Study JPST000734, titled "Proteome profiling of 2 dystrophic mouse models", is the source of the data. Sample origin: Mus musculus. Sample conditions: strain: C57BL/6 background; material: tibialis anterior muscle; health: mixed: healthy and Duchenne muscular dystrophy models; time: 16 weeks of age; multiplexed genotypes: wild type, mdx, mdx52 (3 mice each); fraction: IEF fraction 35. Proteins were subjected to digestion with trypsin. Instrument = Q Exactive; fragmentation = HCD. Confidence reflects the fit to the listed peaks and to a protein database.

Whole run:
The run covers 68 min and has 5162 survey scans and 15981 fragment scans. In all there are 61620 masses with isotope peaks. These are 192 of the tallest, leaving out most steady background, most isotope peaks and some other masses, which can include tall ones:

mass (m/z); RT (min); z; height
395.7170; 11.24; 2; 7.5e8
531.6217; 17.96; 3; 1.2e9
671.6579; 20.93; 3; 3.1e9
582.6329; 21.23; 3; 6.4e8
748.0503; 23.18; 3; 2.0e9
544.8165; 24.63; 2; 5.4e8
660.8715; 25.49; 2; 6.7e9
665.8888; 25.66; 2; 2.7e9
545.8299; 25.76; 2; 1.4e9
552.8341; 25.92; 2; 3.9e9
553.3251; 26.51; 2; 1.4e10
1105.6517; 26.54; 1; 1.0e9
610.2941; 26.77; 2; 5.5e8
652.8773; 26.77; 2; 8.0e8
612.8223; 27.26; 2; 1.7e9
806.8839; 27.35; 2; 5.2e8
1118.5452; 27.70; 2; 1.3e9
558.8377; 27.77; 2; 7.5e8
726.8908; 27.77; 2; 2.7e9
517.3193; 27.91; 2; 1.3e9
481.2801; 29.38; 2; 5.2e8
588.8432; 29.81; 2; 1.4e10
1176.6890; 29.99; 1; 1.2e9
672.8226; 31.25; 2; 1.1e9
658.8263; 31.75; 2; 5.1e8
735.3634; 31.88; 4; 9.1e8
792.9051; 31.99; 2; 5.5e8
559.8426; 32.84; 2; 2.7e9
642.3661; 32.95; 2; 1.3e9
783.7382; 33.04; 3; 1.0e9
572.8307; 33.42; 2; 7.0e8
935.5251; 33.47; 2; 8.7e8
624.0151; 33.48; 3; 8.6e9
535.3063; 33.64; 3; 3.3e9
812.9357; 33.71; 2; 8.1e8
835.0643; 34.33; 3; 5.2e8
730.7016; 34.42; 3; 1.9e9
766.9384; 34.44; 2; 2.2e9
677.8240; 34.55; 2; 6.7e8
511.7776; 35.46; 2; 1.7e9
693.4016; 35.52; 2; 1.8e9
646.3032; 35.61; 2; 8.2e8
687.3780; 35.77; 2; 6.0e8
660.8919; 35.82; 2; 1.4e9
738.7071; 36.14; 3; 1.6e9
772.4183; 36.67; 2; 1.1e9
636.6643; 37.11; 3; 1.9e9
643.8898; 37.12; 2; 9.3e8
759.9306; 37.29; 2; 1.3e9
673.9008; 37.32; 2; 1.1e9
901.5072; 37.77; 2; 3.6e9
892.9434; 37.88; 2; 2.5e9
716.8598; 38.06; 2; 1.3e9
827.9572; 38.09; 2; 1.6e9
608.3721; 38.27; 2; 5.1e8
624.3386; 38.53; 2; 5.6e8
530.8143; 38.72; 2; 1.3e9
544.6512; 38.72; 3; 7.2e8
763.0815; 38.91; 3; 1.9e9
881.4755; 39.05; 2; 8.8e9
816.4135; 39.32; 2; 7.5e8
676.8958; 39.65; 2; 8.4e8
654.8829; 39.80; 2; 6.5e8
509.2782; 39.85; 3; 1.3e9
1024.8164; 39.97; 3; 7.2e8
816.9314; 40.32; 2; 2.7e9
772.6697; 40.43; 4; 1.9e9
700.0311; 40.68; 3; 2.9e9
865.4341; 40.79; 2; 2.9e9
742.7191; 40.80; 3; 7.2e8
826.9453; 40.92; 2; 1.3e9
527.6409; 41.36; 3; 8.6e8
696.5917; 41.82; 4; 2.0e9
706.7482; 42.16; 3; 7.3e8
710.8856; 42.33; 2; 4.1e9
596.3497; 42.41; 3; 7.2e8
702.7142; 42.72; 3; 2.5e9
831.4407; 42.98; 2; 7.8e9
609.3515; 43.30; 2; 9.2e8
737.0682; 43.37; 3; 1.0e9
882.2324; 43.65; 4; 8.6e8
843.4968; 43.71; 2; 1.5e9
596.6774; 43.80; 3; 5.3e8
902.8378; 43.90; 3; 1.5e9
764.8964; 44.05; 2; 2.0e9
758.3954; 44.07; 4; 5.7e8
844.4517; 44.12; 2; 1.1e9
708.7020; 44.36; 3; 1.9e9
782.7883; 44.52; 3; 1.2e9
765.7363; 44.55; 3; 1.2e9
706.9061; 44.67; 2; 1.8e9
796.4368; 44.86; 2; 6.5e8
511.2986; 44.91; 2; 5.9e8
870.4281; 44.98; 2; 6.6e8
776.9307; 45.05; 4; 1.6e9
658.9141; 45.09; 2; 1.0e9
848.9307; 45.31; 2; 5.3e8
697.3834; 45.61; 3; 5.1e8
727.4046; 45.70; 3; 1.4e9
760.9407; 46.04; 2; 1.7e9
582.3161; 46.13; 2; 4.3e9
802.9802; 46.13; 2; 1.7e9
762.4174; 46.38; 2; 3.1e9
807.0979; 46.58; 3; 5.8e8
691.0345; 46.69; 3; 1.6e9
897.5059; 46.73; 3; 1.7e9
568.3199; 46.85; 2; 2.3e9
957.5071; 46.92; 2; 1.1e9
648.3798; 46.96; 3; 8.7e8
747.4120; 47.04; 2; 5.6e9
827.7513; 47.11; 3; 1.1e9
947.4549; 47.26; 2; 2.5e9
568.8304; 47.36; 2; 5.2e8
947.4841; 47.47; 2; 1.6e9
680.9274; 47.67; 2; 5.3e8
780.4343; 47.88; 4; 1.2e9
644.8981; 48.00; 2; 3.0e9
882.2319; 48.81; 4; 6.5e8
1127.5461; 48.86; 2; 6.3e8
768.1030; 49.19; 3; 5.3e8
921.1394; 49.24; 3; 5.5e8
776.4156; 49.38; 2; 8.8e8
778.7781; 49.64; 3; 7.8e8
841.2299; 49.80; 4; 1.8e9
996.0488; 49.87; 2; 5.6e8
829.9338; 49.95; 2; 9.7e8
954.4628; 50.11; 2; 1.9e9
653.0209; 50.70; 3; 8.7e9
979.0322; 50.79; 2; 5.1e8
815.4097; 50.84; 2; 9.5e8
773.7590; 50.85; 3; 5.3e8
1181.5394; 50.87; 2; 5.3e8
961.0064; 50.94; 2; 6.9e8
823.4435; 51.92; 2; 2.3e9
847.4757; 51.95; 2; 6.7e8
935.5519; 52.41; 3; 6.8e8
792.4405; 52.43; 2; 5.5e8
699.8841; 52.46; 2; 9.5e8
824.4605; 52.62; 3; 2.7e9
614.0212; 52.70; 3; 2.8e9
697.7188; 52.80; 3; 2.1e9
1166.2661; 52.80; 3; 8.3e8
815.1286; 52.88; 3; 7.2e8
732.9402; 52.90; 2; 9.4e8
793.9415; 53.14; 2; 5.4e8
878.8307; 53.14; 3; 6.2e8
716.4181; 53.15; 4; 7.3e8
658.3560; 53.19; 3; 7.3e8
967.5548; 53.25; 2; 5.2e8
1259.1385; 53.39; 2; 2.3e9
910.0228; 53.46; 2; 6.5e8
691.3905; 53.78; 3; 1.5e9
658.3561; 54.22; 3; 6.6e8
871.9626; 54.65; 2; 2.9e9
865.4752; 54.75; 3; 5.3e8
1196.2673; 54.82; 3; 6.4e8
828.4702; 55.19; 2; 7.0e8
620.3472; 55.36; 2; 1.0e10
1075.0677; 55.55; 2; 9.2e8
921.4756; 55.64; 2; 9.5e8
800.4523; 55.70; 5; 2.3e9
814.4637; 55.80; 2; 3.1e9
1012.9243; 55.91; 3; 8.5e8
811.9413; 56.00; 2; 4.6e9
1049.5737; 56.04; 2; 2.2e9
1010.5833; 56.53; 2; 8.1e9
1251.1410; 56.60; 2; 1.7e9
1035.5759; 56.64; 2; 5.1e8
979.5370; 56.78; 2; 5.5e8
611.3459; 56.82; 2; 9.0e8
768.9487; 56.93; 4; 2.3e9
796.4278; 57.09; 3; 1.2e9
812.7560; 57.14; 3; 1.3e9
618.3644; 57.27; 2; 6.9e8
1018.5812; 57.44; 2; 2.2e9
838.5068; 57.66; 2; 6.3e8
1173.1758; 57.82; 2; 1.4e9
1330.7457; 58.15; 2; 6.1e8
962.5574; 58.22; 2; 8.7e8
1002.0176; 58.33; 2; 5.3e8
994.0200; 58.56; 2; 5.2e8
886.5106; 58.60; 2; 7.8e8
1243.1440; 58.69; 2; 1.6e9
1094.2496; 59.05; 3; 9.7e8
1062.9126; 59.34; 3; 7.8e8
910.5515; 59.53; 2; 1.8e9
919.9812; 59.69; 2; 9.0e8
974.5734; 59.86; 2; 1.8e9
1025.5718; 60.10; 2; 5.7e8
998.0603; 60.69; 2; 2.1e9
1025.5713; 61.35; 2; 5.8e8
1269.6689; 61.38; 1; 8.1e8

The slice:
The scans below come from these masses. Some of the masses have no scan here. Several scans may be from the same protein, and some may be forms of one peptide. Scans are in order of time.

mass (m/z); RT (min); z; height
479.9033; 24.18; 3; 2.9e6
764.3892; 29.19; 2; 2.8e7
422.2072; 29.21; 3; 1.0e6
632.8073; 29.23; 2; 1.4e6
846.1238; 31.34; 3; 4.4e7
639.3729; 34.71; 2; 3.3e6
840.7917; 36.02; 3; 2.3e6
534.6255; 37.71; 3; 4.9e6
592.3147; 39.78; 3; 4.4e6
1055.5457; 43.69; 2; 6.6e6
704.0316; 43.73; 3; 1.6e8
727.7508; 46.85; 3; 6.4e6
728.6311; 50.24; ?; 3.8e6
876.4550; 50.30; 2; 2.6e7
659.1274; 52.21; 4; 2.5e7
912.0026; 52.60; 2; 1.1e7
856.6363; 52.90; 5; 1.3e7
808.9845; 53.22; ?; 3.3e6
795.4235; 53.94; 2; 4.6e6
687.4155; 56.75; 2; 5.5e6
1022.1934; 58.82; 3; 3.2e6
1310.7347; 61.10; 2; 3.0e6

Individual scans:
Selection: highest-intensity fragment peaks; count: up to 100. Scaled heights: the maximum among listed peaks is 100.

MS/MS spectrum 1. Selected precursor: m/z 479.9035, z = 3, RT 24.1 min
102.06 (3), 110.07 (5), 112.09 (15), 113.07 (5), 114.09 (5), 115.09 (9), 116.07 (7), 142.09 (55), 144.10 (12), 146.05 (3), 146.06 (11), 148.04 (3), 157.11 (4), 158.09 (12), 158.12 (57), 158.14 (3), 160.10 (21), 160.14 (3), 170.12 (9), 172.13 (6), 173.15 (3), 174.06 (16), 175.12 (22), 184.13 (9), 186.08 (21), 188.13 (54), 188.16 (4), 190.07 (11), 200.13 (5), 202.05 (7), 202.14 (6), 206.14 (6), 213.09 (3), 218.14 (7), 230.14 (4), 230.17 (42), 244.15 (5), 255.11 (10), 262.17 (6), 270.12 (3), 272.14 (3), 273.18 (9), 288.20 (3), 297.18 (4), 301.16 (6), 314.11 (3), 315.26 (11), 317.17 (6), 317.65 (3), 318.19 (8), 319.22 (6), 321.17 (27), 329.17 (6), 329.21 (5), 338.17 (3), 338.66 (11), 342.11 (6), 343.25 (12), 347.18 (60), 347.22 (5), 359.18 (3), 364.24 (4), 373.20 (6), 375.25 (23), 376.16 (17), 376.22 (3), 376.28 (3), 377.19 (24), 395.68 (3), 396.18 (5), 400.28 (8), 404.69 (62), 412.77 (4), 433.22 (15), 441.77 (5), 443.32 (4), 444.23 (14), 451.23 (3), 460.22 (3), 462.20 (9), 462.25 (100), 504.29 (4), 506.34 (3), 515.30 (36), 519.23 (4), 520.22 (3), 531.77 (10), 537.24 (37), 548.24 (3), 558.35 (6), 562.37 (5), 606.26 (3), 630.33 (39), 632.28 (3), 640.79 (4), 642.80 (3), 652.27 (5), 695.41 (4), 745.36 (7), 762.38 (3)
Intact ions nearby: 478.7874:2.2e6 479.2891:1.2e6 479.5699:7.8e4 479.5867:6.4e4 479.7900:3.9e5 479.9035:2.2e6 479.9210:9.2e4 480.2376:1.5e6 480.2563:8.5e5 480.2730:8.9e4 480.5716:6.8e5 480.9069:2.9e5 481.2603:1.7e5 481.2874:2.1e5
Assigned peaks: y1 +R at 175.12, y4 +GSW(+31.99) at 537.24, y5²⁺ +R at 347.18, y6²⁺ +D at 404.69, y7²⁺ +D at 462.20, b1 +(+229.16)-I at 343.25, b2 +G at 400.28, b3 +D at 515.30, b4 +D at 630.33, b5 +D at 745.36, b6²⁺ +R at 451.23, y1-H2O at 157.11, y1-NH3 at 158.09, y2-NH3 at 376.16, y4-H2O at 519.23, y4-NH3 at 520.22, y5-H2O²⁺ at 338.17, y5-NH3²⁺ at 338.66, y6-H2O²⁺ at 395.68, y6-NH3²⁺ at 396.18, a1 at 315.26, int. RGS at 301.16, R-NH3 immonium at 112.09, whole tag at 230.17
Possible sequences:
1) (+229.16)-IGDDDRGSW(+31.99)R	90%
Source protein: Eukaryotic translation initiation factor 3 subunit A (Eif3a, P23116)

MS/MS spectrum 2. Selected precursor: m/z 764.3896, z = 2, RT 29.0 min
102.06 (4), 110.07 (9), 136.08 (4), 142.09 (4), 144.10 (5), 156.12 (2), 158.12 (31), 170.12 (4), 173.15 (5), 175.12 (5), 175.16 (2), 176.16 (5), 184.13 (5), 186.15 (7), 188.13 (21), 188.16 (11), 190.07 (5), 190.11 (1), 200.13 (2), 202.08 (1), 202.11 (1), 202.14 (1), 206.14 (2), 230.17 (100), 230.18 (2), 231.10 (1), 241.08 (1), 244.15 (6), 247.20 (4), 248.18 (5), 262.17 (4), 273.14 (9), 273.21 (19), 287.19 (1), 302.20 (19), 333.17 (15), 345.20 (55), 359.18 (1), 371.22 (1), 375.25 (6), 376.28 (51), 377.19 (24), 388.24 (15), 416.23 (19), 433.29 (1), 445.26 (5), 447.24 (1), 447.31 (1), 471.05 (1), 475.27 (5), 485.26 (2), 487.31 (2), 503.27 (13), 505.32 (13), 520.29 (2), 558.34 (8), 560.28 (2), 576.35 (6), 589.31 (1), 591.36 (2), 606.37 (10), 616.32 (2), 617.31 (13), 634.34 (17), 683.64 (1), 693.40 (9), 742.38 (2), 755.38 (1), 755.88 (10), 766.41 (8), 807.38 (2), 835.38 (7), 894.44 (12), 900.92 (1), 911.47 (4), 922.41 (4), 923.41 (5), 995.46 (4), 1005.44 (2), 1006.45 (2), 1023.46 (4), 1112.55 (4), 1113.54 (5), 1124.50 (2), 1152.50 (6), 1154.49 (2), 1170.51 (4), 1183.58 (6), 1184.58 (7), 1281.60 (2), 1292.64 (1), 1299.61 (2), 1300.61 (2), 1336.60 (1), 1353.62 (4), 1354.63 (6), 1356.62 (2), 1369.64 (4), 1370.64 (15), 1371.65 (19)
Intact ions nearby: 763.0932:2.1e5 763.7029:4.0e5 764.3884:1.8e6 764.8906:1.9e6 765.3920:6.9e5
Assigned peaks: y1 +K(+229.16) at 376.28, y2 +E at 505.32, y3 +T at 606.37, y4 +S at 693.40, y5 +W(+31.99) at 911.47, y7 +SN at 1112.55, y8 +A at 1183.58, b1 +(+229.16)-D at 345.20, b2 +A at 416.23, b3 +S at 503.27, b4 +N at 617.31, b5 +W(+31.99) at 835.38, b6 +S at 922.41, b7 +T at 1023.46, b8 +E at 1152.50, y2-H2O at 487.31, y5-NH3 at 894.44, y5-H2O²⁺ at 447.24, b3-H2O at 485.26, b7-H2O at 1005.44, a2 at 388.24, a3 at 475.27, a4 at 589.31, a5 at 807.38, a7 at 995.46, precursor-H2O²⁺ at 755.38, E immonium at 102.06, whole tag at 230.17, y7+i at 1113.54, y8+i at 1184.58
Possible sequences:
1) (+229.16)-DASNW(+31.99)STEK(+229.16)	90%
Source protein: Activator of 90 kDa heat shock protein ATPase homolog 1 (Ahsa1, Q8BK64)

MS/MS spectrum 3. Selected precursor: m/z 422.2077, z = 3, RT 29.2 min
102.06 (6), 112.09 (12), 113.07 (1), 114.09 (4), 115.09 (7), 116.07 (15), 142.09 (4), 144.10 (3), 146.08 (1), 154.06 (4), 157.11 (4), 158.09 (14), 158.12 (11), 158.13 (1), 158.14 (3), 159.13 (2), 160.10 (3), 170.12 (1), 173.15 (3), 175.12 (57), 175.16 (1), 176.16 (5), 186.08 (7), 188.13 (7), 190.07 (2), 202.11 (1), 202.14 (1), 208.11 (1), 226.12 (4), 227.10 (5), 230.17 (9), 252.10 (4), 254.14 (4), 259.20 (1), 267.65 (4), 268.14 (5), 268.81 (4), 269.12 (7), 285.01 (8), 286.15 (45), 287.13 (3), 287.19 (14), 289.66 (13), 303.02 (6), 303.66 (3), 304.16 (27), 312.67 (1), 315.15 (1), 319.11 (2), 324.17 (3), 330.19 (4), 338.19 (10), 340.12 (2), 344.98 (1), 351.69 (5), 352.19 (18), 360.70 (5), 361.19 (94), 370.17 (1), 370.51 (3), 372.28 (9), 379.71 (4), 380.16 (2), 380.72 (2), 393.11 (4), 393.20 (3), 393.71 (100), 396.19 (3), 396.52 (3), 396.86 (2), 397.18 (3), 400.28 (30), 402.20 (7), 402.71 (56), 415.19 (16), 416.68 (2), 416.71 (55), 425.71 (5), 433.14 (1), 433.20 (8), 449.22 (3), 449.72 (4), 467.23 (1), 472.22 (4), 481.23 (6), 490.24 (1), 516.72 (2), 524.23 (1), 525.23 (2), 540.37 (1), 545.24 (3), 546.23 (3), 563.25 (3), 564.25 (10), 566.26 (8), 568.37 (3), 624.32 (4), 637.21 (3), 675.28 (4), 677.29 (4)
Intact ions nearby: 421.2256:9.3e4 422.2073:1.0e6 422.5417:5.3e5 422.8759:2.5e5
Assigned peaks: y1 +R at 175.12, y2 +E at 304.16, y3 +E at 433.20, b1 +(+229.16)-G at 287.19, b2 +I at 400.28, b4 +PA at 568.37, y1-H2O at 157.11, y1-NH3 at 158.09, y2-H2O at 286.15, y2-NH3 at 287.13, y3-H2O at 415.19, y5-H2O²⁺ at 340.12, a1 at 259.20, a2 at 372.28, a4 at 540.37, int. PAPE(+37.95) at 433.14, E immonium at 102.06, R-NH3 immonium at 112.09, whole tag at 230.17
Possible sequences:
1) (+229.16)-GIPAPEEER plus a calcium ion in place of two protons (+37.947 Da), site not determined	90%
Source protein: Activator of 90 kDa heat shock protein ATPase homolog 1 (Ahsa1, Q8BK64)

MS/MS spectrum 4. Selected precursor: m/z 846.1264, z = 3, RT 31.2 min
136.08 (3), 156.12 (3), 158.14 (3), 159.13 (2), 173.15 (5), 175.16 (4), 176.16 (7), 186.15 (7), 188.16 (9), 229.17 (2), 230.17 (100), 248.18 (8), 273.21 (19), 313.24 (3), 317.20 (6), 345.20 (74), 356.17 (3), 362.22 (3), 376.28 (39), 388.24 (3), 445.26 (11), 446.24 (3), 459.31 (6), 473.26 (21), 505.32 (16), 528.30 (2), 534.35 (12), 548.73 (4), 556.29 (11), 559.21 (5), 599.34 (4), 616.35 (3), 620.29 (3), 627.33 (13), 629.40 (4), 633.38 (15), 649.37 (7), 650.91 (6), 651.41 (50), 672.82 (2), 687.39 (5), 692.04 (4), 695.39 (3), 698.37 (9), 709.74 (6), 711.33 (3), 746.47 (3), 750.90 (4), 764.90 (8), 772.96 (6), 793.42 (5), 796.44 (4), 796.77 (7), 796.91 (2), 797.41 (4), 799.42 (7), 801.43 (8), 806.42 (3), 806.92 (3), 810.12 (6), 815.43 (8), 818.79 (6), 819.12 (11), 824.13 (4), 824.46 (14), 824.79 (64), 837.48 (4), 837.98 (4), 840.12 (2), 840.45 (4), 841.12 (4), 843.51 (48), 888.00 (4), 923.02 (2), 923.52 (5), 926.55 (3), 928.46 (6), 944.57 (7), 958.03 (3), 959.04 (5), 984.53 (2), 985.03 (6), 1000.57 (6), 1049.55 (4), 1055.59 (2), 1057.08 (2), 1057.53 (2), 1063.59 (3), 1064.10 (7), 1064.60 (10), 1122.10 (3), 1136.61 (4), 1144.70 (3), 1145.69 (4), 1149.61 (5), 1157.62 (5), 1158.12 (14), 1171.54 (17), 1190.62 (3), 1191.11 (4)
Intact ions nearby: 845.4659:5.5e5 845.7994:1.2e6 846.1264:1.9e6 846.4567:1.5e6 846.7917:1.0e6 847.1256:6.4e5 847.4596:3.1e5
Assigned peaks: y1 +K(+229.16) at 376.28, y2 +Q(+0.98) at 505.32, y3 +Q at 633.38, y4 +L at 746.47, y5 +P at 843.51, y6 +T at 944.57, y7²⁺ +K(+229.16) at 651.41, y9²⁺ +QD at 772.96, y10²⁺ +E at 837.48, y11²⁺ +T at 888.00, y12²⁺ +A at 923.52, y13²⁺ +A at 959.04, b1 +(+229.16)-D at 345.20, b2 +Q at 473.26, b3 +M(+15.99) at 620.29, b10²⁺ at 796.91, y3-NH3 at 616.35, y6-H2O at 926.55, b3-CH4SO at 556.29, b4-CH4SO at 627.33, b5-CH4SO at 698.37, b6-CH4SO at 799.42, b7-CH4SO at 928.46, b9-CH4SO at 1171.54, a1 at 317.20, a2 at 445.26, precursor-CH4SO³⁺ at 824.79, precursor-H2O³⁺ at 840.12, precursor-NH3³⁺ at 840.45, whole tag at 230.17, y10²⁺+i at 837.98
Possible sequences:
1) (+229.16)-DQM(+15.99)AATEQDK(+229.16)TPLQQ(+0.98)K(+229.16)	99%
Source protein: Sarcoplasmic/endoplasmic reticulum calcium ATPase 1 (Atp2a1, Q8R429)

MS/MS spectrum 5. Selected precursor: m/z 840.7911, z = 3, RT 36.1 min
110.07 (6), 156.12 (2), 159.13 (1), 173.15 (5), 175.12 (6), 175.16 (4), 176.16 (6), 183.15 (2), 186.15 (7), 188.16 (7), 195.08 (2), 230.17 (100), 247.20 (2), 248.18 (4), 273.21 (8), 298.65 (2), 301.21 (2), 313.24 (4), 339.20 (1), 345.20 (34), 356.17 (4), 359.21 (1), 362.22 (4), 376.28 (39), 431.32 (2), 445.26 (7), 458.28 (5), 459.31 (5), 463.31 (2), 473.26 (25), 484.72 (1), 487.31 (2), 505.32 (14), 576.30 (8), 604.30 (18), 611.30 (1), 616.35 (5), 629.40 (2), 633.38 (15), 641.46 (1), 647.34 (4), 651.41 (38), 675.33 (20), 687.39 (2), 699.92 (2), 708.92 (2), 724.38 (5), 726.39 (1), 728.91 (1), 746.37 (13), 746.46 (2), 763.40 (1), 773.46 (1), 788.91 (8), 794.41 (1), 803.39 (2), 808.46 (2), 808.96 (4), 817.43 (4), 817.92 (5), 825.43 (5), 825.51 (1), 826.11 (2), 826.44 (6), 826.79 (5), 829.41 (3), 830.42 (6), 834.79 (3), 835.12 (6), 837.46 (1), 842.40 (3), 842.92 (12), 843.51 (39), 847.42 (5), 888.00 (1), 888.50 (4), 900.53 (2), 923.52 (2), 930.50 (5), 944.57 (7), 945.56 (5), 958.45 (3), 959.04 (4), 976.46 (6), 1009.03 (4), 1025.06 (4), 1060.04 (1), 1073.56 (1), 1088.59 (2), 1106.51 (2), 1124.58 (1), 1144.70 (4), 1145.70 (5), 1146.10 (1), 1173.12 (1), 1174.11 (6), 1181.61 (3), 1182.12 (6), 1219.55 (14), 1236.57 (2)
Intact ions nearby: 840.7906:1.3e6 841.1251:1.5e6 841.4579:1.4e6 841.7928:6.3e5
Relative to scan 4, the neutral mass is about 16.01 Da lighter. Recurring here: that scan's y3, y4, y5, y6, y7²⁺, y11²⁺, y12²⁺ and y13²⁺. Moved by the same mass, divided by the ion's charge: scan 4's b3 to 604.30, b10²⁺ to 788.91.
Assigned peaks: y1 +K(+229.16) at 376.28, y2 +Q(+0.98) at 505.32, y3 +Q at 633.38, y4 +L at 746.46, y5 +P at 843.51, y6 +T at 944.57, y7²⁺ +K(+229.16) at 651.41, y8²⁺ +D at 708.92, y11²⁺ +TEQ at 888.00, y12²⁺ +A at 923.52, y13²⁺ +A at 959.04, y15²⁺ +QM at 1088.59, b1 +(+229.16)-D at 345.20, b2 +Q at 473.26, b3 +M at 604.30, b4 +A at 675.33, b5 +A at 746.37, b6 +T at 847.42, b7 +E at 976.46, b9 +QD at 1219.55, b10²⁺ +K(+229.16) at 788.91, y2-H2O at 487.31, y3-NH3 at 616.35, y8-H2O²⁺ at 699.92, b6-H2O at 829.41, b7-H2O at 958.45, b11-H2O²⁺ at 830.42, a2 at 445.26, a3 at 576.30, a4 at 647.34, precursor-H2O³⁺ at 834.79, precursor-NH3³⁺ at 835.12, int. PLQ at 339.20, int. K(+229.16)T-CO at 431.32, int. K(+229.16)T at 459.31, whole tag at 230.17
Possible sequences:
1) (+229.16)-DQMAATEQDK(+229.16)TPLQQ(+0.98)K(+229.16)	99%
Source protein: Sarcoplasmic/endoplasmic reticulum calcium ATPase 1 (Atp2a1, Q8R429)

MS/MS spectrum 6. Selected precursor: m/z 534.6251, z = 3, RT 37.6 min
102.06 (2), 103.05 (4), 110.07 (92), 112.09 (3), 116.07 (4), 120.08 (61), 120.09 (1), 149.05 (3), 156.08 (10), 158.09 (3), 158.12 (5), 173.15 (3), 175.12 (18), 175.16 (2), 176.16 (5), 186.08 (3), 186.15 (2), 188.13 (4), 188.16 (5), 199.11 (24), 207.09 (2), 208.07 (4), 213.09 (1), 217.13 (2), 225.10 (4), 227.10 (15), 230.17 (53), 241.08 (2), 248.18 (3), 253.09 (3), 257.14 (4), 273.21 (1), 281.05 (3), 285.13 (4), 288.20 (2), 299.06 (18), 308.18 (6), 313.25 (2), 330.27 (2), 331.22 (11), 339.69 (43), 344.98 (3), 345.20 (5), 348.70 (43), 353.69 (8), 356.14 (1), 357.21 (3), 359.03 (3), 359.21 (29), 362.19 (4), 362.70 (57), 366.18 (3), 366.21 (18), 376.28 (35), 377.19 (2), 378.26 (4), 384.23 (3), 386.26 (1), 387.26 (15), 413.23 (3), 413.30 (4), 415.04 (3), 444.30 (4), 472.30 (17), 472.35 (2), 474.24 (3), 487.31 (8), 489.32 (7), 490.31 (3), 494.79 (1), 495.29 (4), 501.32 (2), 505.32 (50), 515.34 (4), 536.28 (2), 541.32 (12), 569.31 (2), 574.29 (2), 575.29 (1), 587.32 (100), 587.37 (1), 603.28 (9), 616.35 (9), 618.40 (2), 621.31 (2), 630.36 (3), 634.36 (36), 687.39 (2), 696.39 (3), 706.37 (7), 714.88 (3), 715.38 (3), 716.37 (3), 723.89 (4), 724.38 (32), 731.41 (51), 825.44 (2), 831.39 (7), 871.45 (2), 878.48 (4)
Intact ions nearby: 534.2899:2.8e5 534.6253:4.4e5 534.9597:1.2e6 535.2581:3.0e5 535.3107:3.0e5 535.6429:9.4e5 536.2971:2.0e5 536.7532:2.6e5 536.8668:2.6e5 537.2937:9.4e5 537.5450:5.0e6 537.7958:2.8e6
Assigned peaks: y1 +K(+229.16) at 376.28, y2 +E at 505.32, y3 +E at 634.36, y4 +P at 731.41, y4²⁺ at 366.21, y5 +F at 878.48, b1 +(+229.16)-E at 359.21, b2 +L at 472.30, b3 +N(+0.98) at 587.32, b4 +H at 724.38, b4²⁺ at 362.70, b5 +F at 871.45, y2-H2O at 487.31, y3-H2O at 616.35, y4-H2O²⁺ at 357.21, b3-H2O at 569.31, b4-H2O at 706.37, b4-H2O²⁺ at 353.69, a1 at 331.22, a2 at 444.30, a4 at 696.39, int. PE-CO at 199.11, int. N(+0.98)H-CO at 225.10, int. PE at 227.10, int. N(+0.98)H at 253.09, int. HF-CO at 257.14, int. HF at 285.13, int. PEE at 356.14, int. LN(+0.98)H at 366.18, E immonium at 102.06, H immonium at 110.07, F immonium at 120.08, whole tag at 230.17
Possible sequences:
1) (+229.16)-ELN(+0.98)HFPEEK(+229.16)	99%
Source protein: Ferrochelatase, mitochondrial (Fech, P22315)

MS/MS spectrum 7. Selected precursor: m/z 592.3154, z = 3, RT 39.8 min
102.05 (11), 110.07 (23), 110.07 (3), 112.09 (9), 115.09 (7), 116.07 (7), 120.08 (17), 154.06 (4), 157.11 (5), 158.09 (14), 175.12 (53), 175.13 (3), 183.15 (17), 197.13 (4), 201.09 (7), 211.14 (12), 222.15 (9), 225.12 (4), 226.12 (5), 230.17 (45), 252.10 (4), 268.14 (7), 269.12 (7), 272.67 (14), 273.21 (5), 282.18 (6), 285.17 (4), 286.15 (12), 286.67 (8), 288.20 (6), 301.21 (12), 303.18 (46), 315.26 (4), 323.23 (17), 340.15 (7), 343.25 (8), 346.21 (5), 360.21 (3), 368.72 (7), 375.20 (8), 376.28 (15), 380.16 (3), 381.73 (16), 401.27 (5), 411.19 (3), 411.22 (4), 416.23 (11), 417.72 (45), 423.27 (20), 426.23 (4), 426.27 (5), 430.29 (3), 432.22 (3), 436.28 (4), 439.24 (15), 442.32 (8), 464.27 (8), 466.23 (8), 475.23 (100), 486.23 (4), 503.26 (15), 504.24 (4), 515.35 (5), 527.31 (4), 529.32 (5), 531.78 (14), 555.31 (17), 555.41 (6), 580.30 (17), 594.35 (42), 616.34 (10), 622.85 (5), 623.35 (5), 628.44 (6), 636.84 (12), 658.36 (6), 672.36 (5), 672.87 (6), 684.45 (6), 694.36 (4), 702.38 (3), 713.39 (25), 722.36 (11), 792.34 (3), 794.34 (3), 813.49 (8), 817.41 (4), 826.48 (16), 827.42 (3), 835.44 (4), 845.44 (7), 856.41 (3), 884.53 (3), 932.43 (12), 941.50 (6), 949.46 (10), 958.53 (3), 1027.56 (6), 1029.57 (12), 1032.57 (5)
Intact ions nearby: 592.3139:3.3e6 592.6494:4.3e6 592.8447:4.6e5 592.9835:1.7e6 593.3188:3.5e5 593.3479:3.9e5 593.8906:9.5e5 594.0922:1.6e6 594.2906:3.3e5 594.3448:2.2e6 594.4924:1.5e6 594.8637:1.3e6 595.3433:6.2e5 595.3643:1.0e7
Assigned peaks: y1 +R at 175.12, y2 +Q at 303.18, y3 +E at 432.22, y4 +A at 503.26, y5 +L at 616.34, y6 +P at 713.39, y7 +L at 826.48, y8 +D at 941.50, b2²⁺ +(+229.16)-GR at 222.15, b3²⁺ +E at 286.67, b4²⁺ +F at 360.21, b5²⁺ +D at 417.72, b6 +D at 949.46, b6²⁺ at 475.23, b7²⁺ +L at 531.78, b8²⁺ +P at 580.30, b9²⁺ +L at 636.84, b10²⁺ +A at 672.36, y1-H2O at 157.11, y1-NH3 at 158.09, y2-H2O at 285.17, y2-NH3 at 286.15, y4-NH3 at 486.23, b2-NH3 at 426.27, b3-NH3 at 555.31, b4-NH3 at 702.38, b5-NH3 at 817.41, b6-NH3 at 932.43, b6-H2O²⁺ at 466.23, int. LP-CO at 183.15, int. AE at 201.09, int. LP at 211.14, int. PLA at 282.18, int. PLAE at 411.22, E immonium at 102.05, R-NH3 immonium at 112.09, F immonium at 120.08, whole tag at 230.17, b10²⁺+i at 672.87
Possible sequences:
1) (+229.16)-GREFDDLPLAEQR	99%
Source protein: Sarcoplasmic/endoplasmic reticulum calcium ATPase 1 (Atp2a1, Q8R429)

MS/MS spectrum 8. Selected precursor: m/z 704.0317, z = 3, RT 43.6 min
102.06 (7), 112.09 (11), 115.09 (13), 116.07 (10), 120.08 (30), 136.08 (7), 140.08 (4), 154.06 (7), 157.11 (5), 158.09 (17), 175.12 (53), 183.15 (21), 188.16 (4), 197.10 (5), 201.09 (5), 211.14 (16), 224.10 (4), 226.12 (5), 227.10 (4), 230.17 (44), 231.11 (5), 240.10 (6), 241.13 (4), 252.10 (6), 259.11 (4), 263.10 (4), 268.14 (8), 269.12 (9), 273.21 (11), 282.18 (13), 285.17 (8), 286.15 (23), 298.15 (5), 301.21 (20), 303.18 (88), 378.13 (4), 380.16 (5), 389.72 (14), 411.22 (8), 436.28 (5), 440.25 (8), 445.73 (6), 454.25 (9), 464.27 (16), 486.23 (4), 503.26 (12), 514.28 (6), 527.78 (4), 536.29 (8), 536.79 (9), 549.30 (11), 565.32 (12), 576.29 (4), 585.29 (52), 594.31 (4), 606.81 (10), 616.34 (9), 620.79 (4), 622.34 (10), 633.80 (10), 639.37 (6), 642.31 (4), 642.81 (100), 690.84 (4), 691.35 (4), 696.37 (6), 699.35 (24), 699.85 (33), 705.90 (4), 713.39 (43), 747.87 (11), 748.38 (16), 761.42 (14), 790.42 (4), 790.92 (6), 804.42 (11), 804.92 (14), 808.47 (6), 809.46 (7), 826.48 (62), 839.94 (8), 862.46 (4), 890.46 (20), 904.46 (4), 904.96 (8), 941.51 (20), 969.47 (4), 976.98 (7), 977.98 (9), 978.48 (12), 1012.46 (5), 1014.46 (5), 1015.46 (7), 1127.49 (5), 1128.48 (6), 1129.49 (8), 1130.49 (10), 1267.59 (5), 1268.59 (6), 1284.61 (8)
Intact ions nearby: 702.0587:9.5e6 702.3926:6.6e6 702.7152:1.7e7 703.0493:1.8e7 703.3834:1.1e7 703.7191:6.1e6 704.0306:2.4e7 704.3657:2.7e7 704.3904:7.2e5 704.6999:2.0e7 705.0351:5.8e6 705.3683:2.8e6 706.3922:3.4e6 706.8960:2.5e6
Relative to scan 7, this peptide measures about 335.15 Da heavier. Recurring here: that scan's y1, y2, y4, y5, y6, y7 and y8. Shifted by that mass, divided by the ion's charge: scan 7's b2²⁺ to 389.72 (b5²⁺ here), b3²⁺ to 454.25 (b6²⁺ here), b4²⁺ to 527.78 (b7²⁺ here), b5²⁺ to 585.29 (b8²⁺ here), b6 to 1284.61 (b9 here).
Assigned peaks: y1 +R at 175.12, y2 +Q at 303.18, y4 +AE at 503.26, y5 +L at 616.34, y6 +P at 713.39, y7 +L at 826.48, y8 +D at 941.51, b1 +(+229.16)-A at 301.21, b2 +Y at 464.27, b3 +T at 565.32, b4 +G at 622.34, b5²⁺ +R at 389.72, b6²⁺ +E at 454.25, b7²⁺ +F at 527.78, b8²⁺ +D at 585.29, b9 +D at 1284.61, b9²⁺ at 642.81, b10²⁺ +L at 699.35, b11²⁺ +P at 747.87, b12²⁺ +L at 804.42, b13²⁺ +A at 839.94, b14²⁺ +E at 904.46, y1-H2O at 157.11, y1-NH3 at 158.09, y2-H2O at 285.17, y2-NH3 at 286.15, y4-NH3 at 486.23, y6-NH3 at 696.37, y7-H2O at 808.47, y7-NH3 at 809.46, b5-NH3 at 761.42, b6-NH3 at 890.46, b6-NH3²⁺ at 445.73, b8-H2O²⁺ at 576.29, b9-NH3 at 1267.59, b9-H2O²⁺ at 633.80, b10-NH3²⁺ at 690.84, a1 at 273.21, a2 at 436.28, int. LP-CO at 183.15, int. AE at 201.09, int. LP at 211.14, int. FD at 263.10, int. PLA at 282.18, int. FDD at 378.13, int. PLAE at 411.22, E immonium at 102.06, R-NH3 immonium at 112.09, F immonium at 120.08, Y immonium at 136.08, whole tag at 230.17, b10-NH3²⁺+i at 691.35, b10²⁺+i at 699.85, b11²⁺+i at 748.38, b12²⁺+i at 804.92, b14²⁺+i at 904.96, b9-NH3+i at 1268.59
Possible sequences:
1) (+229.16)-AYTGREFDDLPLAEQR	99%
Source protein: Sarcoplasmic/endoplasmic reticulum calcium ATPase 1 (Atp2a1, Q8R429)

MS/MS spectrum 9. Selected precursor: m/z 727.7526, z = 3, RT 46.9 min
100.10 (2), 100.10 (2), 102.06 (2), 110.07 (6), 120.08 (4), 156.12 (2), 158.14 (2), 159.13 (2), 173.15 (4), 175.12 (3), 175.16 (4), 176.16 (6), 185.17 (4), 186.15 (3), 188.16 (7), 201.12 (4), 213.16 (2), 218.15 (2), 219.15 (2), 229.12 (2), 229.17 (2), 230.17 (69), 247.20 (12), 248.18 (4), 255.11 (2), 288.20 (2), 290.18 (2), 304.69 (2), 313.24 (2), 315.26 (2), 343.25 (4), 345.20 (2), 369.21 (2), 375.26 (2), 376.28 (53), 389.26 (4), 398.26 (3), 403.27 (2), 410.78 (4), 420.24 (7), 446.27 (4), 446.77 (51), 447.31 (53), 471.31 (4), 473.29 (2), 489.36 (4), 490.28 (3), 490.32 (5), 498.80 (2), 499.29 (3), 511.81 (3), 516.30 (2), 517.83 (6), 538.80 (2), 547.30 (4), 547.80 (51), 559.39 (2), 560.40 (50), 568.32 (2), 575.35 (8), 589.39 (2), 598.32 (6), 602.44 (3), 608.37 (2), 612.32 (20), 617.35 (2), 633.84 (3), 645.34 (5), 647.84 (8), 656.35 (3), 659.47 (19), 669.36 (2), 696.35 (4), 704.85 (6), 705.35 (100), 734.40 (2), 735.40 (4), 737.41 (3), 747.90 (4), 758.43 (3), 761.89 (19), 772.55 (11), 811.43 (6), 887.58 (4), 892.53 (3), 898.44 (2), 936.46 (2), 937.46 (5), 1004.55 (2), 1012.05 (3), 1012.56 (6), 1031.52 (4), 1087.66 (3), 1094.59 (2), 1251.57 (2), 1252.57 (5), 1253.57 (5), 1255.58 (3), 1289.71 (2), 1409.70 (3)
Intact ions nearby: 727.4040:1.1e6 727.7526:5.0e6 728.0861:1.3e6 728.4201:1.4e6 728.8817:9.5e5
Assigned peaks: y1 +K(+229.16) at 376.28, y2 +A at 447.31, y3 +L at 560.40, y4 +V at 659.47, y5 +L at 772.55, y6 +D at 887.58, y8 +EA at 1087.66, y10 +SD at 1289.71, b1 +(+229.16)-W(+3.99) at 420.24, b2²⁺ +K(+229.16) at 389.26, b3 +D at 892.53, b3²⁺ at 446.77, b4²⁺ +S at 490.28, b5 +D at 1094.59, b5²⁺ at 547.80, b6²⁺ +E at 612.32, b7²⁺ +A at 647.84, b8 +D at 1409.70, b8²⁺ at 705.35, b9²⁺ +L at 761.89, b10²⁺ +V at 811.43, b5-H2O²⁺ at 538.80, b8-H2O²⁺ at 696.35, int. LV-CO at 185.17, int. DL-CO at 201.12, int. LV at 213.16, int. DL at 229.12, int. K(+229.16)D at 473.29, E immonium at 102.06, whole tag at 230.17
Possible sequences:
1) (+229.16)-W(+3.99)K(+229.16)DSDEADLVLAK(+229.16)	90%
Source protein: Chromobox protein homolog 3 (Cbx3, P23198)

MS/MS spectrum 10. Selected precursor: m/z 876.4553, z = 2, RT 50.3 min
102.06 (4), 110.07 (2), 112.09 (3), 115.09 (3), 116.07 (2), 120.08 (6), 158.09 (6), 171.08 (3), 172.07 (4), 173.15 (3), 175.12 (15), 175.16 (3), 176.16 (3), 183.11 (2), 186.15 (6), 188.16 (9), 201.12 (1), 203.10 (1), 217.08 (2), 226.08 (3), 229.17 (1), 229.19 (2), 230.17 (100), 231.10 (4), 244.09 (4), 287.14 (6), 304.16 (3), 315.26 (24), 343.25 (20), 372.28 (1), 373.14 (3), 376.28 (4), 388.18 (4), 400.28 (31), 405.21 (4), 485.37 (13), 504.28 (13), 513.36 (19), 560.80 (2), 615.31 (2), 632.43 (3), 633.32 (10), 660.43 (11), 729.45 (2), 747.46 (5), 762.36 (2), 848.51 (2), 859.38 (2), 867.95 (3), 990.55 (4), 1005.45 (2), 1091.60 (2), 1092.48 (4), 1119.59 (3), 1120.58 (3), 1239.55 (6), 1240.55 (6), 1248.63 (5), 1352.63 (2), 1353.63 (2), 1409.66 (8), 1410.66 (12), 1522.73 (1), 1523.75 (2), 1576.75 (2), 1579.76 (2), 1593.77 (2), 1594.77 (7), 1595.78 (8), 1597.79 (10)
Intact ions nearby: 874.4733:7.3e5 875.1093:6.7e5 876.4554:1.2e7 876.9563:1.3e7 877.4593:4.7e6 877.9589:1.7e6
Assigned peaks: no assignments
Possible sequences: unidentified

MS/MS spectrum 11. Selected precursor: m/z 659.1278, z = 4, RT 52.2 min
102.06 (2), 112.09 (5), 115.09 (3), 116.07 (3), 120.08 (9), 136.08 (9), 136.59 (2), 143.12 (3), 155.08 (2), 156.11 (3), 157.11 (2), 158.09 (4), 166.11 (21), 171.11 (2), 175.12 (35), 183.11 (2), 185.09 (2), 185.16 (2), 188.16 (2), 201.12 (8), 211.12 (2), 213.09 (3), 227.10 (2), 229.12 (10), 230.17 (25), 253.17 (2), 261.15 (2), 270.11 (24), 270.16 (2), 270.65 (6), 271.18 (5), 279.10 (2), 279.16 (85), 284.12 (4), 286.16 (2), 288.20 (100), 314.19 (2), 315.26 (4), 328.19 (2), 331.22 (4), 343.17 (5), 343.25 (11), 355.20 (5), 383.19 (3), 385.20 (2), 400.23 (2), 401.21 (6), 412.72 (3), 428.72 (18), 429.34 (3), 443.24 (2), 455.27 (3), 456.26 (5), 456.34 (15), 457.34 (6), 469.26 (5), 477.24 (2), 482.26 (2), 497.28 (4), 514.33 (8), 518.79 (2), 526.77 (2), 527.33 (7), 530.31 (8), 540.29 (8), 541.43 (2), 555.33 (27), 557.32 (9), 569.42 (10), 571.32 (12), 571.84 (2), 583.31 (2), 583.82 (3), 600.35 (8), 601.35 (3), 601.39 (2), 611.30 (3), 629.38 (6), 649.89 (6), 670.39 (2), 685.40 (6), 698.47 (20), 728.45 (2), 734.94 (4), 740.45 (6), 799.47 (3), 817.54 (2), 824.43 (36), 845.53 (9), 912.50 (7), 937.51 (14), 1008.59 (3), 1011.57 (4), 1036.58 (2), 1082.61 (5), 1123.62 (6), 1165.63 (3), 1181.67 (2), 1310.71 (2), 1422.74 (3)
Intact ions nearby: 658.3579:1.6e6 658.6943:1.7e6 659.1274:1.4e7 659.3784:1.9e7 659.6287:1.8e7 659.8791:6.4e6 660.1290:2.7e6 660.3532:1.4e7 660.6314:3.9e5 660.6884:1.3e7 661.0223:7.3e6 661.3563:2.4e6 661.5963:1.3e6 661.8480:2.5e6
Assigned peaks: y1 +R at 175.12, y2 +I at 288.20, y5 +PAD at 571.32, y5²⁺ at 286.16, y6 +V at 670.39, y7²⁺ +K(+229.16) at 514.33, y8²⁺ +D at 571.84, y9²⁺ +G at 600.35, y10²⁺ +V at 649.89, y11²⁺ +A at 685.40, y12²⁺ +V at 734.94, y13²⁺ +E at 799.47, b3 +ARD at 343.17, b4 +I at 456.26, b5 +V at 555.33, b8 +PGD at 824.43, b8²⁺ at 412.72, b9 +I at 937.51, b9²⁺ at 469.26, b10 +V at 1036.58, b10²⁺ at 518.79, b11 +E at 1165.63, b11²⁺ at 583.31, y1-H2O at 157.11, y1-NH3 at 158.09, y2-NH3 at 271.18, y9-H2O at 1181.67, b2-NH3 at 211.12, a5 at 527.33, int. PGD at 270.11, int. PAD at 284.12, int. DIV at 328.19, int. PGDIV at 482.26, int. GDK(+229.16) at 530.31, int. PGDIVE at 611.30, int. VGDK(+229.16) at 629.38, E immonium at 102.06, R-NH3 immonium at 112.09, whole tag at 230.17, b11²⁺+i at 583.82
Possible sequences:
1) ARDIVPGDIVEVAVGDK(+229.16)VPADIR	75%
2) ARDIVPGDIVEVAVGDK(+229.16)VPADLR	25%
Source protein: Sarcoplasmic/endoplasmic reticulum calcium ATPase 1 (Atp2a1, Q8R429) (or a close relative)

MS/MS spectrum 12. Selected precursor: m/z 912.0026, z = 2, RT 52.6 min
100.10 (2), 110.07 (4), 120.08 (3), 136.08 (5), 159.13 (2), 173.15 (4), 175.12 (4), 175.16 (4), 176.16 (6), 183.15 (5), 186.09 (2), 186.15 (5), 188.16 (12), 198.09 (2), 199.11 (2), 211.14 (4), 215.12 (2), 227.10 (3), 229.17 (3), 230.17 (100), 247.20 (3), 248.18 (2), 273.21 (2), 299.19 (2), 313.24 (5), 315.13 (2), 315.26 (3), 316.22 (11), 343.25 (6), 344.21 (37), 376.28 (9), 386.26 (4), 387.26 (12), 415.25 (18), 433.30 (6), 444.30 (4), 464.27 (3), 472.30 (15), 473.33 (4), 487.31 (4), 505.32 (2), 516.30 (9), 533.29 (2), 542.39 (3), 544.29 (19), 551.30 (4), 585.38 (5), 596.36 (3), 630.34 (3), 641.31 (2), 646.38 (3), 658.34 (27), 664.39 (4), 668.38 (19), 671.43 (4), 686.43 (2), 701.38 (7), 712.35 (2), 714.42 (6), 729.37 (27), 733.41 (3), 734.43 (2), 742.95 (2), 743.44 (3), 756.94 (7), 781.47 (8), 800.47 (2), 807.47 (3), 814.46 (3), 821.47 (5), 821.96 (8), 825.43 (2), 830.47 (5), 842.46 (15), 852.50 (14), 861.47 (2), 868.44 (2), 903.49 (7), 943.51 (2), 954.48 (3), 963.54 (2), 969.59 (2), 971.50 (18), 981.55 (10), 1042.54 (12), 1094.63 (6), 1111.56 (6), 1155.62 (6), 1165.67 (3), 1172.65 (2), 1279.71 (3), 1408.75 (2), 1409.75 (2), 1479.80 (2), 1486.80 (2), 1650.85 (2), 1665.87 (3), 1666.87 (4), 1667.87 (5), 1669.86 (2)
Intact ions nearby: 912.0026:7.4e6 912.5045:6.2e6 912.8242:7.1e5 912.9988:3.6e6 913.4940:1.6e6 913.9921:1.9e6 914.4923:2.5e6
Assigned peaks: y3 +K(+229.16)EY at 668.38, y4 +L at 781.47, y5 +A at 852.50, y6 +E at 981.55, y7 +I at 1094.63, y8 +A at 1165.67, y9 +N at 1279.71, y10 +E at 1408.75, y11 +A at 1479.80, b1 +(+229.16)-N at 344.21, b2 +A at 415.25, b3 +E at 544.29, b4 +N at 658.34, b5 +A at 729.37, b6 +I at 842.46, b7 +E at 971.50, b8 +A at 1042.54, b9 +L at 1155.62, b10²⁺ +K(+229.16) at 756.94, b11²⁺ +E at 821.47, y6-H2O at 963.54, b4-NH3 at 641.31, b5-NH3 at 712.35, b6-NH3 at 825.43, b7-NH3 at 954.48, a1 at 316.22, a2 at 387.26, a3 at 516.30, a4 at 630.34, a5 at 701.38, a6 at 814.46, a7 at 943.51, precursor-NH3²⁺ at 903.49, int. NA at 186.09, int. AEN at 315.13, int. K(+229.16)E at 487.31, int. ALK(+229.16) at 542.39, int. EALK(+229.16) at 671.43, Y immonium at 136.08, whole tag at 230.17, b11²⁺+i at 821.96, y10+i at 1409.75
Possible sequences:
1) (+229.16)-NAENAIEALK(+229.16)EY	99%
Source protein: Sarcoplasmic/endoplasmic reticulum calcium ATPase 1 (Atp2a1, Q8R429) (or a close relative)

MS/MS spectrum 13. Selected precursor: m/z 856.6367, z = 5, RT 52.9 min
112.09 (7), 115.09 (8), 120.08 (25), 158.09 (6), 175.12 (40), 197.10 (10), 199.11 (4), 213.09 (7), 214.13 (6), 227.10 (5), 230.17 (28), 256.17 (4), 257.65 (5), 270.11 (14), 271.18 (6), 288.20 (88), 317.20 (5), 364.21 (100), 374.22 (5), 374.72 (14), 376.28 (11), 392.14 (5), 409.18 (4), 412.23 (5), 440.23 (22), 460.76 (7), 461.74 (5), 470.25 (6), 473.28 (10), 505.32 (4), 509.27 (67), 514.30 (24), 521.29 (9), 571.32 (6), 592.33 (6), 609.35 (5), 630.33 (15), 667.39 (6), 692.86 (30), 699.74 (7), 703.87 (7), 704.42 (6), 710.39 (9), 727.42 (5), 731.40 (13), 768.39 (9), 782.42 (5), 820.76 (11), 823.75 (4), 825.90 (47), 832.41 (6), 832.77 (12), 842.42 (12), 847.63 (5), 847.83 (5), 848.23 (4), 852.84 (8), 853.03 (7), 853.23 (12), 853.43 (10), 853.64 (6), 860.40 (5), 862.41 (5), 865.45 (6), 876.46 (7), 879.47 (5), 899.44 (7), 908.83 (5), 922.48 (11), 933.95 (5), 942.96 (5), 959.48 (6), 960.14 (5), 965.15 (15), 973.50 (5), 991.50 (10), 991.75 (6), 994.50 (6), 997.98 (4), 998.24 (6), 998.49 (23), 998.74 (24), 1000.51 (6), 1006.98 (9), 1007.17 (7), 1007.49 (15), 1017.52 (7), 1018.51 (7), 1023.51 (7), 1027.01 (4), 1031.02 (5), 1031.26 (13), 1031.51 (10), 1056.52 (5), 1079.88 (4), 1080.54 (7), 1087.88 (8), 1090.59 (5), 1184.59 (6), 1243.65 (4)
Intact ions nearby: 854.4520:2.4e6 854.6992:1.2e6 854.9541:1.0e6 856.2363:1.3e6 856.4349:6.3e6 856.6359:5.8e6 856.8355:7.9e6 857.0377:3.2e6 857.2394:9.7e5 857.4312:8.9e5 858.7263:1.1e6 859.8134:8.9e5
Assigned peaks: y1 +R at 175.12, y2 +L at 288.20, y4 +PE at 514.30, y4²⁺ at 257.65, y6 +GR at 727.42, y6²⁺ at 364.21, y8²⁺ +PD at 470.25, y13²⁺ at 692.86, y16²⁺ +PSD at 842.42, y24³⁺ at 876.46, b1 +(+229.16)-S at 317.20, b2 +G at 374.22, b3 +F at 521.29, b4 +A at 592.33, b5²⁺ +R at 374.72, b8²⁺ +PGD at 509.27, b10²⁺ +LE at 630.33, b11²⁺ +F at 703.87, b12²⁺ +E at 768.39, b13²⁺ +D at 825.90, b14²⁺ +F at 899.44, b15²⁺ +S at 942.96, b16²⁺ +Q at 1006.98, b17²⁺ +V at 1056.52, b21³⁺ at 865.45, b24³⁺ +PSD at 965.15, b28³⁺ at 1079.88, y1-NH3 at 158.09, y2-NH3 at 271.18, y6-NH3 at 710.39, y8-NH3 at 922.48, y8-NH3²⁺ at 461.74, y10-NH3 at 1080.54, y19-NH3²⁺ at 1018.51, b5-NH3 at 731.40, b8-NH3 at 1000.51, b15-H2O²⁺ at 933.95, b16-H2O²⁺ at 997.98, precursor-NH3⁵⁺ at 852.84, int. TP at 199.11, int. PD at 213.09, int. GR at 214.13, int. PE at 227.10, int. PGD at 270.11, int. FED at 392.14, int. GRPE at 440.23, R-NH3 immonium at 112.09, F immonium at 120.08, whole tag at 230.17, precursor-NH3⁵⁺+i at 853.03, precursor-NH3⁵⁺+2i at 853.23, precursor-NH3⁵⁺+3i at 853.43, b16-H2O²⁺+i at 998.49
Possible sequences:
1) (+229.16)-SGFARPGDLEFEDFSQVINRVPSDSSLGTPDGRPELR selected as M+2	95%
Source protein: Cdc42-interacting protein 4 (Trip10, Q8CJ53)

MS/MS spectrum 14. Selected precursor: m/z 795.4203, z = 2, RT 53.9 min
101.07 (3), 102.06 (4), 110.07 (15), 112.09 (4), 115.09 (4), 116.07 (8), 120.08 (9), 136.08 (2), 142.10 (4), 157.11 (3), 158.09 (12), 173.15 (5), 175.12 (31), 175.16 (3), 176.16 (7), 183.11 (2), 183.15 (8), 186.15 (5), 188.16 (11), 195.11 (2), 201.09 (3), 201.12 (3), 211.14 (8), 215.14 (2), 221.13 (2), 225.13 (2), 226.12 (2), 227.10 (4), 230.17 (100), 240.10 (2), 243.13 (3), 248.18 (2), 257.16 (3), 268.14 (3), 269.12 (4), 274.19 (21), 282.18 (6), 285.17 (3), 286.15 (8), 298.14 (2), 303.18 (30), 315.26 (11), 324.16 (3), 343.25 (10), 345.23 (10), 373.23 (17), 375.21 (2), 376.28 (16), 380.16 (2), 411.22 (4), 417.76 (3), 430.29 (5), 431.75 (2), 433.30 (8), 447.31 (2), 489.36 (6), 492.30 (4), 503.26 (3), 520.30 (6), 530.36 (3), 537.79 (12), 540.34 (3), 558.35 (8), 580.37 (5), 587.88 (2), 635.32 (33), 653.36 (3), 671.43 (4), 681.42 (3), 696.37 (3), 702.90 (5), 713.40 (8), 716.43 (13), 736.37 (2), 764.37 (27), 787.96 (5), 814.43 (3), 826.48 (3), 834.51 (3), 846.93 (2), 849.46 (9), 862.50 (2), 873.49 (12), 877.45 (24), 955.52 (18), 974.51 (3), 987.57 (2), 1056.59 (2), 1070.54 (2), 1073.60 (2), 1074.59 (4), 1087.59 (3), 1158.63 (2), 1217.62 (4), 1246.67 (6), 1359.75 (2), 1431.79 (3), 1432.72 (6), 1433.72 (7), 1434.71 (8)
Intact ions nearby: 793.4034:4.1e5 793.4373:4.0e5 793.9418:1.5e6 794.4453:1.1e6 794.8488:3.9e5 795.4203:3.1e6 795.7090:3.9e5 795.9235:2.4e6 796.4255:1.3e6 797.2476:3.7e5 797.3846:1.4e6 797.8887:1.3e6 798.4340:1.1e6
Assigned peaks: no assignments
Possible sequences: none found

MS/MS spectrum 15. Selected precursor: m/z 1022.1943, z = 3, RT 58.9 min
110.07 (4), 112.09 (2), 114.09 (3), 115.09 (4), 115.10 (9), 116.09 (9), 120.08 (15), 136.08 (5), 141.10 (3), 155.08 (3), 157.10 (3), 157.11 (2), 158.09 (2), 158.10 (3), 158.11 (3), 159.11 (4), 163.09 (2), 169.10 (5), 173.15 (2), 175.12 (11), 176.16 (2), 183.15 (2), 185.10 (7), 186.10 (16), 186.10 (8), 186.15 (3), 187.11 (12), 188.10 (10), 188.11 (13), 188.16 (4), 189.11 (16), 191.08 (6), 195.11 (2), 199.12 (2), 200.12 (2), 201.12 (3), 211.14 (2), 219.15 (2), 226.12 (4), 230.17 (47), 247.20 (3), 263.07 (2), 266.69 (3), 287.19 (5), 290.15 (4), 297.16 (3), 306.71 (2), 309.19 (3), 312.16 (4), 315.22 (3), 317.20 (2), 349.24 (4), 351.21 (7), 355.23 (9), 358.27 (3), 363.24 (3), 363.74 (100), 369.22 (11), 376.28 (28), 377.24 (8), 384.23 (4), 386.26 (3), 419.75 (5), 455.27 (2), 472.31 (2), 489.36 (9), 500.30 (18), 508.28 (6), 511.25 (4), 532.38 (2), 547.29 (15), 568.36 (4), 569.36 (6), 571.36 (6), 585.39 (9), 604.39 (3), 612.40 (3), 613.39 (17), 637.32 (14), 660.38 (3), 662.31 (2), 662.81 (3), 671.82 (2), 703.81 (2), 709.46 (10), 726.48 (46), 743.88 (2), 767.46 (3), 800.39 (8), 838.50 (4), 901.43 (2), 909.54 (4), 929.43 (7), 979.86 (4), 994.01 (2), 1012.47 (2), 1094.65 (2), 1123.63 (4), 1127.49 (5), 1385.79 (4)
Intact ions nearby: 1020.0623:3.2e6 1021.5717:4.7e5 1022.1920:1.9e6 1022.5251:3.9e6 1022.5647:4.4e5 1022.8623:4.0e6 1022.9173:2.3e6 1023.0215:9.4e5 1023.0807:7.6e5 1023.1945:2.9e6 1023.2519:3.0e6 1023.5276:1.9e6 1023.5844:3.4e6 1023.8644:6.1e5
Assigned peaks: y1 +K(+229.16) at 376.28, y2 +R at 532.38, y2²⁺ at 266.69, y3²⁺ +P at 315.22, y4 +P at 726.48, y4²⁺ at 363.74, b1 +(+229.16)-F at 377.24, b2 +M at 508.28, b3 +E at 637.32, b4 +Y at 800.39, b5 +E at 929.43, y1-H2O at 358.27, y3-NH3 at 612.40, y3-NH3²⁺ at 306.71, y4-NH3 at 709.46, y4-NH3²⁺ at 355.23, y8-CH4SO at 1094.65, b6-CH4SO at 1012.47, b7-CH4SO at 1127.49, a1 at 349.24, a5 at 901.43, int. PPR at 351.21, R-NH3 immonium at 112.09, F immonium at 120.08, Y immonium at 136.08, whole tag at 230.17
Possible sequences:
1) (+229.16)-FMEYEM(+15.99)DLTFVGVVGM(+15.99)LDPPRK(+229.16)	90%
Source protein: Sarcoplasmic/endoplasmic reticulum calcium ATPase 1 (Atp2a1, Q8R429)

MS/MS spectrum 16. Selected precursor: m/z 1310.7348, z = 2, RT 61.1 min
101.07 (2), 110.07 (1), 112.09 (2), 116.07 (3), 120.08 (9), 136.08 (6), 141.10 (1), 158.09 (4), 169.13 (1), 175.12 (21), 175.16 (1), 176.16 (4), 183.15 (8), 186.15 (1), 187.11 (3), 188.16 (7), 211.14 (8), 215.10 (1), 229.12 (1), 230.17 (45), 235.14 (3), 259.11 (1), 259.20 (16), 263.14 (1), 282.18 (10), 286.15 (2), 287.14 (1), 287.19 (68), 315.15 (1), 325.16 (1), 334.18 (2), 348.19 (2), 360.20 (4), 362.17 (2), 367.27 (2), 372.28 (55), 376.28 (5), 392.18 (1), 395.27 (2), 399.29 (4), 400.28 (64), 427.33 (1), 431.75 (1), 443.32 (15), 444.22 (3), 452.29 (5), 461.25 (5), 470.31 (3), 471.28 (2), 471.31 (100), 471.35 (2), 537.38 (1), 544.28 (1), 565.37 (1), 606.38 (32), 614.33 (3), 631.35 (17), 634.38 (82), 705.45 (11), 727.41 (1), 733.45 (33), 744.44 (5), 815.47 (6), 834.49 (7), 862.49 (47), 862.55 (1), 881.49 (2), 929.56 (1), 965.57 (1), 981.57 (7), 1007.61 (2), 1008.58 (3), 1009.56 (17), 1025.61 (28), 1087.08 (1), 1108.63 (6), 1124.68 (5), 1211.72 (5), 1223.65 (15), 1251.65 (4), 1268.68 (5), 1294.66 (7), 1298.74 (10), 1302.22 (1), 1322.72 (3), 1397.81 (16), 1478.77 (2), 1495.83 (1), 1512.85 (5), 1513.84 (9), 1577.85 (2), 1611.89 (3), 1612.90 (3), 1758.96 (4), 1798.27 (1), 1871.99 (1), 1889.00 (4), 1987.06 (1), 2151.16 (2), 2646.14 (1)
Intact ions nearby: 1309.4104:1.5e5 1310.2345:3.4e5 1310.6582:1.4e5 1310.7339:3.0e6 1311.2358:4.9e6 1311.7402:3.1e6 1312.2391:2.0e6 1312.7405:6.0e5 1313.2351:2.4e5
Assigned peaks: y1 +R at 175.12, y3 +GQ at 360.20, y4 +T at 461.25, y6 +GL at 631.35, y7 +I at 744.44, y8 +A at 815.47, y10 +PL at 1025.61, y11 +V at 1124.68, y12 +S at 1211.72, y13 +S at 1298.74, y14 +V at 1397.81, y15 +D at 1512.85, b1 +(+229.16)-G at 287.19, b2 +I at 400.28, b3 +A at 471.31, b4 +Y at 634.38, b5 +V at 733.45, b6 +E at 862.49, b7 +F at 1009.56, b8 +V at 1108.63, b9 +D at 1223.65, b10 +V at 1322.72, y1-NH3 at 158.09, y2-NH3 at 286.15, y4-NH3 at 444.22, y6-NH3 at 614.33, y7-NH3 at 727.41, y10-H2O at 1007.61, y10-NH3 at 1008.58, b12-H2O at 1478.77, b13-H2O at 1577.85, a1 at 259.20, a2 at 372.28, a3 at 443.32, a4 at 606.38, a5 at 705.45, a6 at 834.49, a7 at 981.57, precursor-NH3²⁺ at 1302.22, int. PL-CO at 183.15, int. VS at 187.11, int. PL at 211.14, int. VD at 215.10, int. VE at 229.12, int. YV-CO at 235.14, int. YV at 263.14, int. PLA at 282.18, int. TGQ at 287.14, int. AYV at 334.18, int. IAY at 348.19, int. FVD at 362.17, int. YVE at 392.18, int. PLAI at 395.27, int. PLAIG at 452.29, int. PLAIGL at 565.37, Q immonium at 101.07, R-NH3 immonium at 112.09, F immonium at 120.08, Y immonium at 136.08, whole tag at 230.17, y15+i at 1513.84
Possible sequences:
1) (+229.16)-GIAYVEFVDVSSVPLAIGLTGQR	99%
Source protein: RNA-binding protein 39 (Rbm39, Q8VH51)

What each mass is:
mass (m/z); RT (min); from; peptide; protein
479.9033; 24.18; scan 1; (+229.16)-IGDDDRGSW(+31.99)R; Eif3a
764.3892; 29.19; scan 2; (+229.16)-DASNW(+31.99)STEK(+229.16); Ahsa1
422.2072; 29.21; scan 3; (+229.16)-GIPAPEEER, carrying a calcium ion in place of two protons (+37.947 Da) at an undetermined site; Ahsa1
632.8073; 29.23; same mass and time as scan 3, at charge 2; (+229.16)-GIPAPEEER, carrying a calcium ion in place of two protons (+37.947 Da) at an undetermined site; Ahsa1
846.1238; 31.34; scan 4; (+229.16)-DQM(+15.99)AATEQDK(+229.16)TPLQQ(+0.98)K(+229.16); Atp2a1
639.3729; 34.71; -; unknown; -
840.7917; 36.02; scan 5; (+229.16)-DQMAATEQDK(+229.16)TPLQQ(+0.98)K(+229.16); Atp2a1
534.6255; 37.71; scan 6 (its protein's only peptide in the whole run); (+229.16)-ELN(+0.98)HFPEEK(+229.16); Fech (rests on one peptide)
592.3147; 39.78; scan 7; (+229.16)-GREFDDLPLAEQR; Atp2a1
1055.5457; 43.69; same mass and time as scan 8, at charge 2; (+229.16)-AYTGREFDDLPLAEQR; Atp2a1
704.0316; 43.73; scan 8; (+229.16)-AYTGREFDDLPLAEQR; Atp2a1
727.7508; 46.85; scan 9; (+229.16)-W(+3.99)K(+229.16)DSDEADLVLAK(+229.16); Cbx3
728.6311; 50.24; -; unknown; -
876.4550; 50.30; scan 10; unknown; -
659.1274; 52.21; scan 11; ARDIVPGDIVEVAVGDK(+229.16)VPADIR (I or L uncertain); Atp2a1 (or a close relative)
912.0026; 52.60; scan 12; (+229.16)-NAENAIEALK(+229.16)EY; Atp2a1 (or a close relative)
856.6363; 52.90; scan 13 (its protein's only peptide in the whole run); (+229.16)-SGFARPGDLEFEDFSQVINRVPSDSSLGTPDGRPELR selected as M+2; Trip10 (rests on one peptide)
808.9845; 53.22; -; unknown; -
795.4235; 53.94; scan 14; unknown; -
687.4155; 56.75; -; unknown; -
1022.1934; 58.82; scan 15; (+229.16)-FMEYEM(+15.99)DLTFVGVVGM(+15.99)LDPPRK(+229.16); Atp2a1
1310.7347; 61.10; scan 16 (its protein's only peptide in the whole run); (+229.16)-GIAYVEFVDVSSVPLAIGLTGQR; Rbm39 (rests on one peptide)

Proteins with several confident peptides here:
- Scans 2 and 3: 2 peptides of Activator of 90 kDa heat shock protein ATPase homolog 1 (Ahsa1, Q8BK64). These scans cover residues 31-39 and 306-314 of its 338 residues.
- Scans 4, 5, 7, 8, 11, 12 and 15: 6 peptides of Sarcoplasmic/endoplasmic reticulum calcium ATPase 1 (Atp2a1, Q8R429). These scans cover residues 111-122, 142-164, 237-252, 584-605 and 652-667 of its 994 residues. 2 of the peptides could also come from a close relative.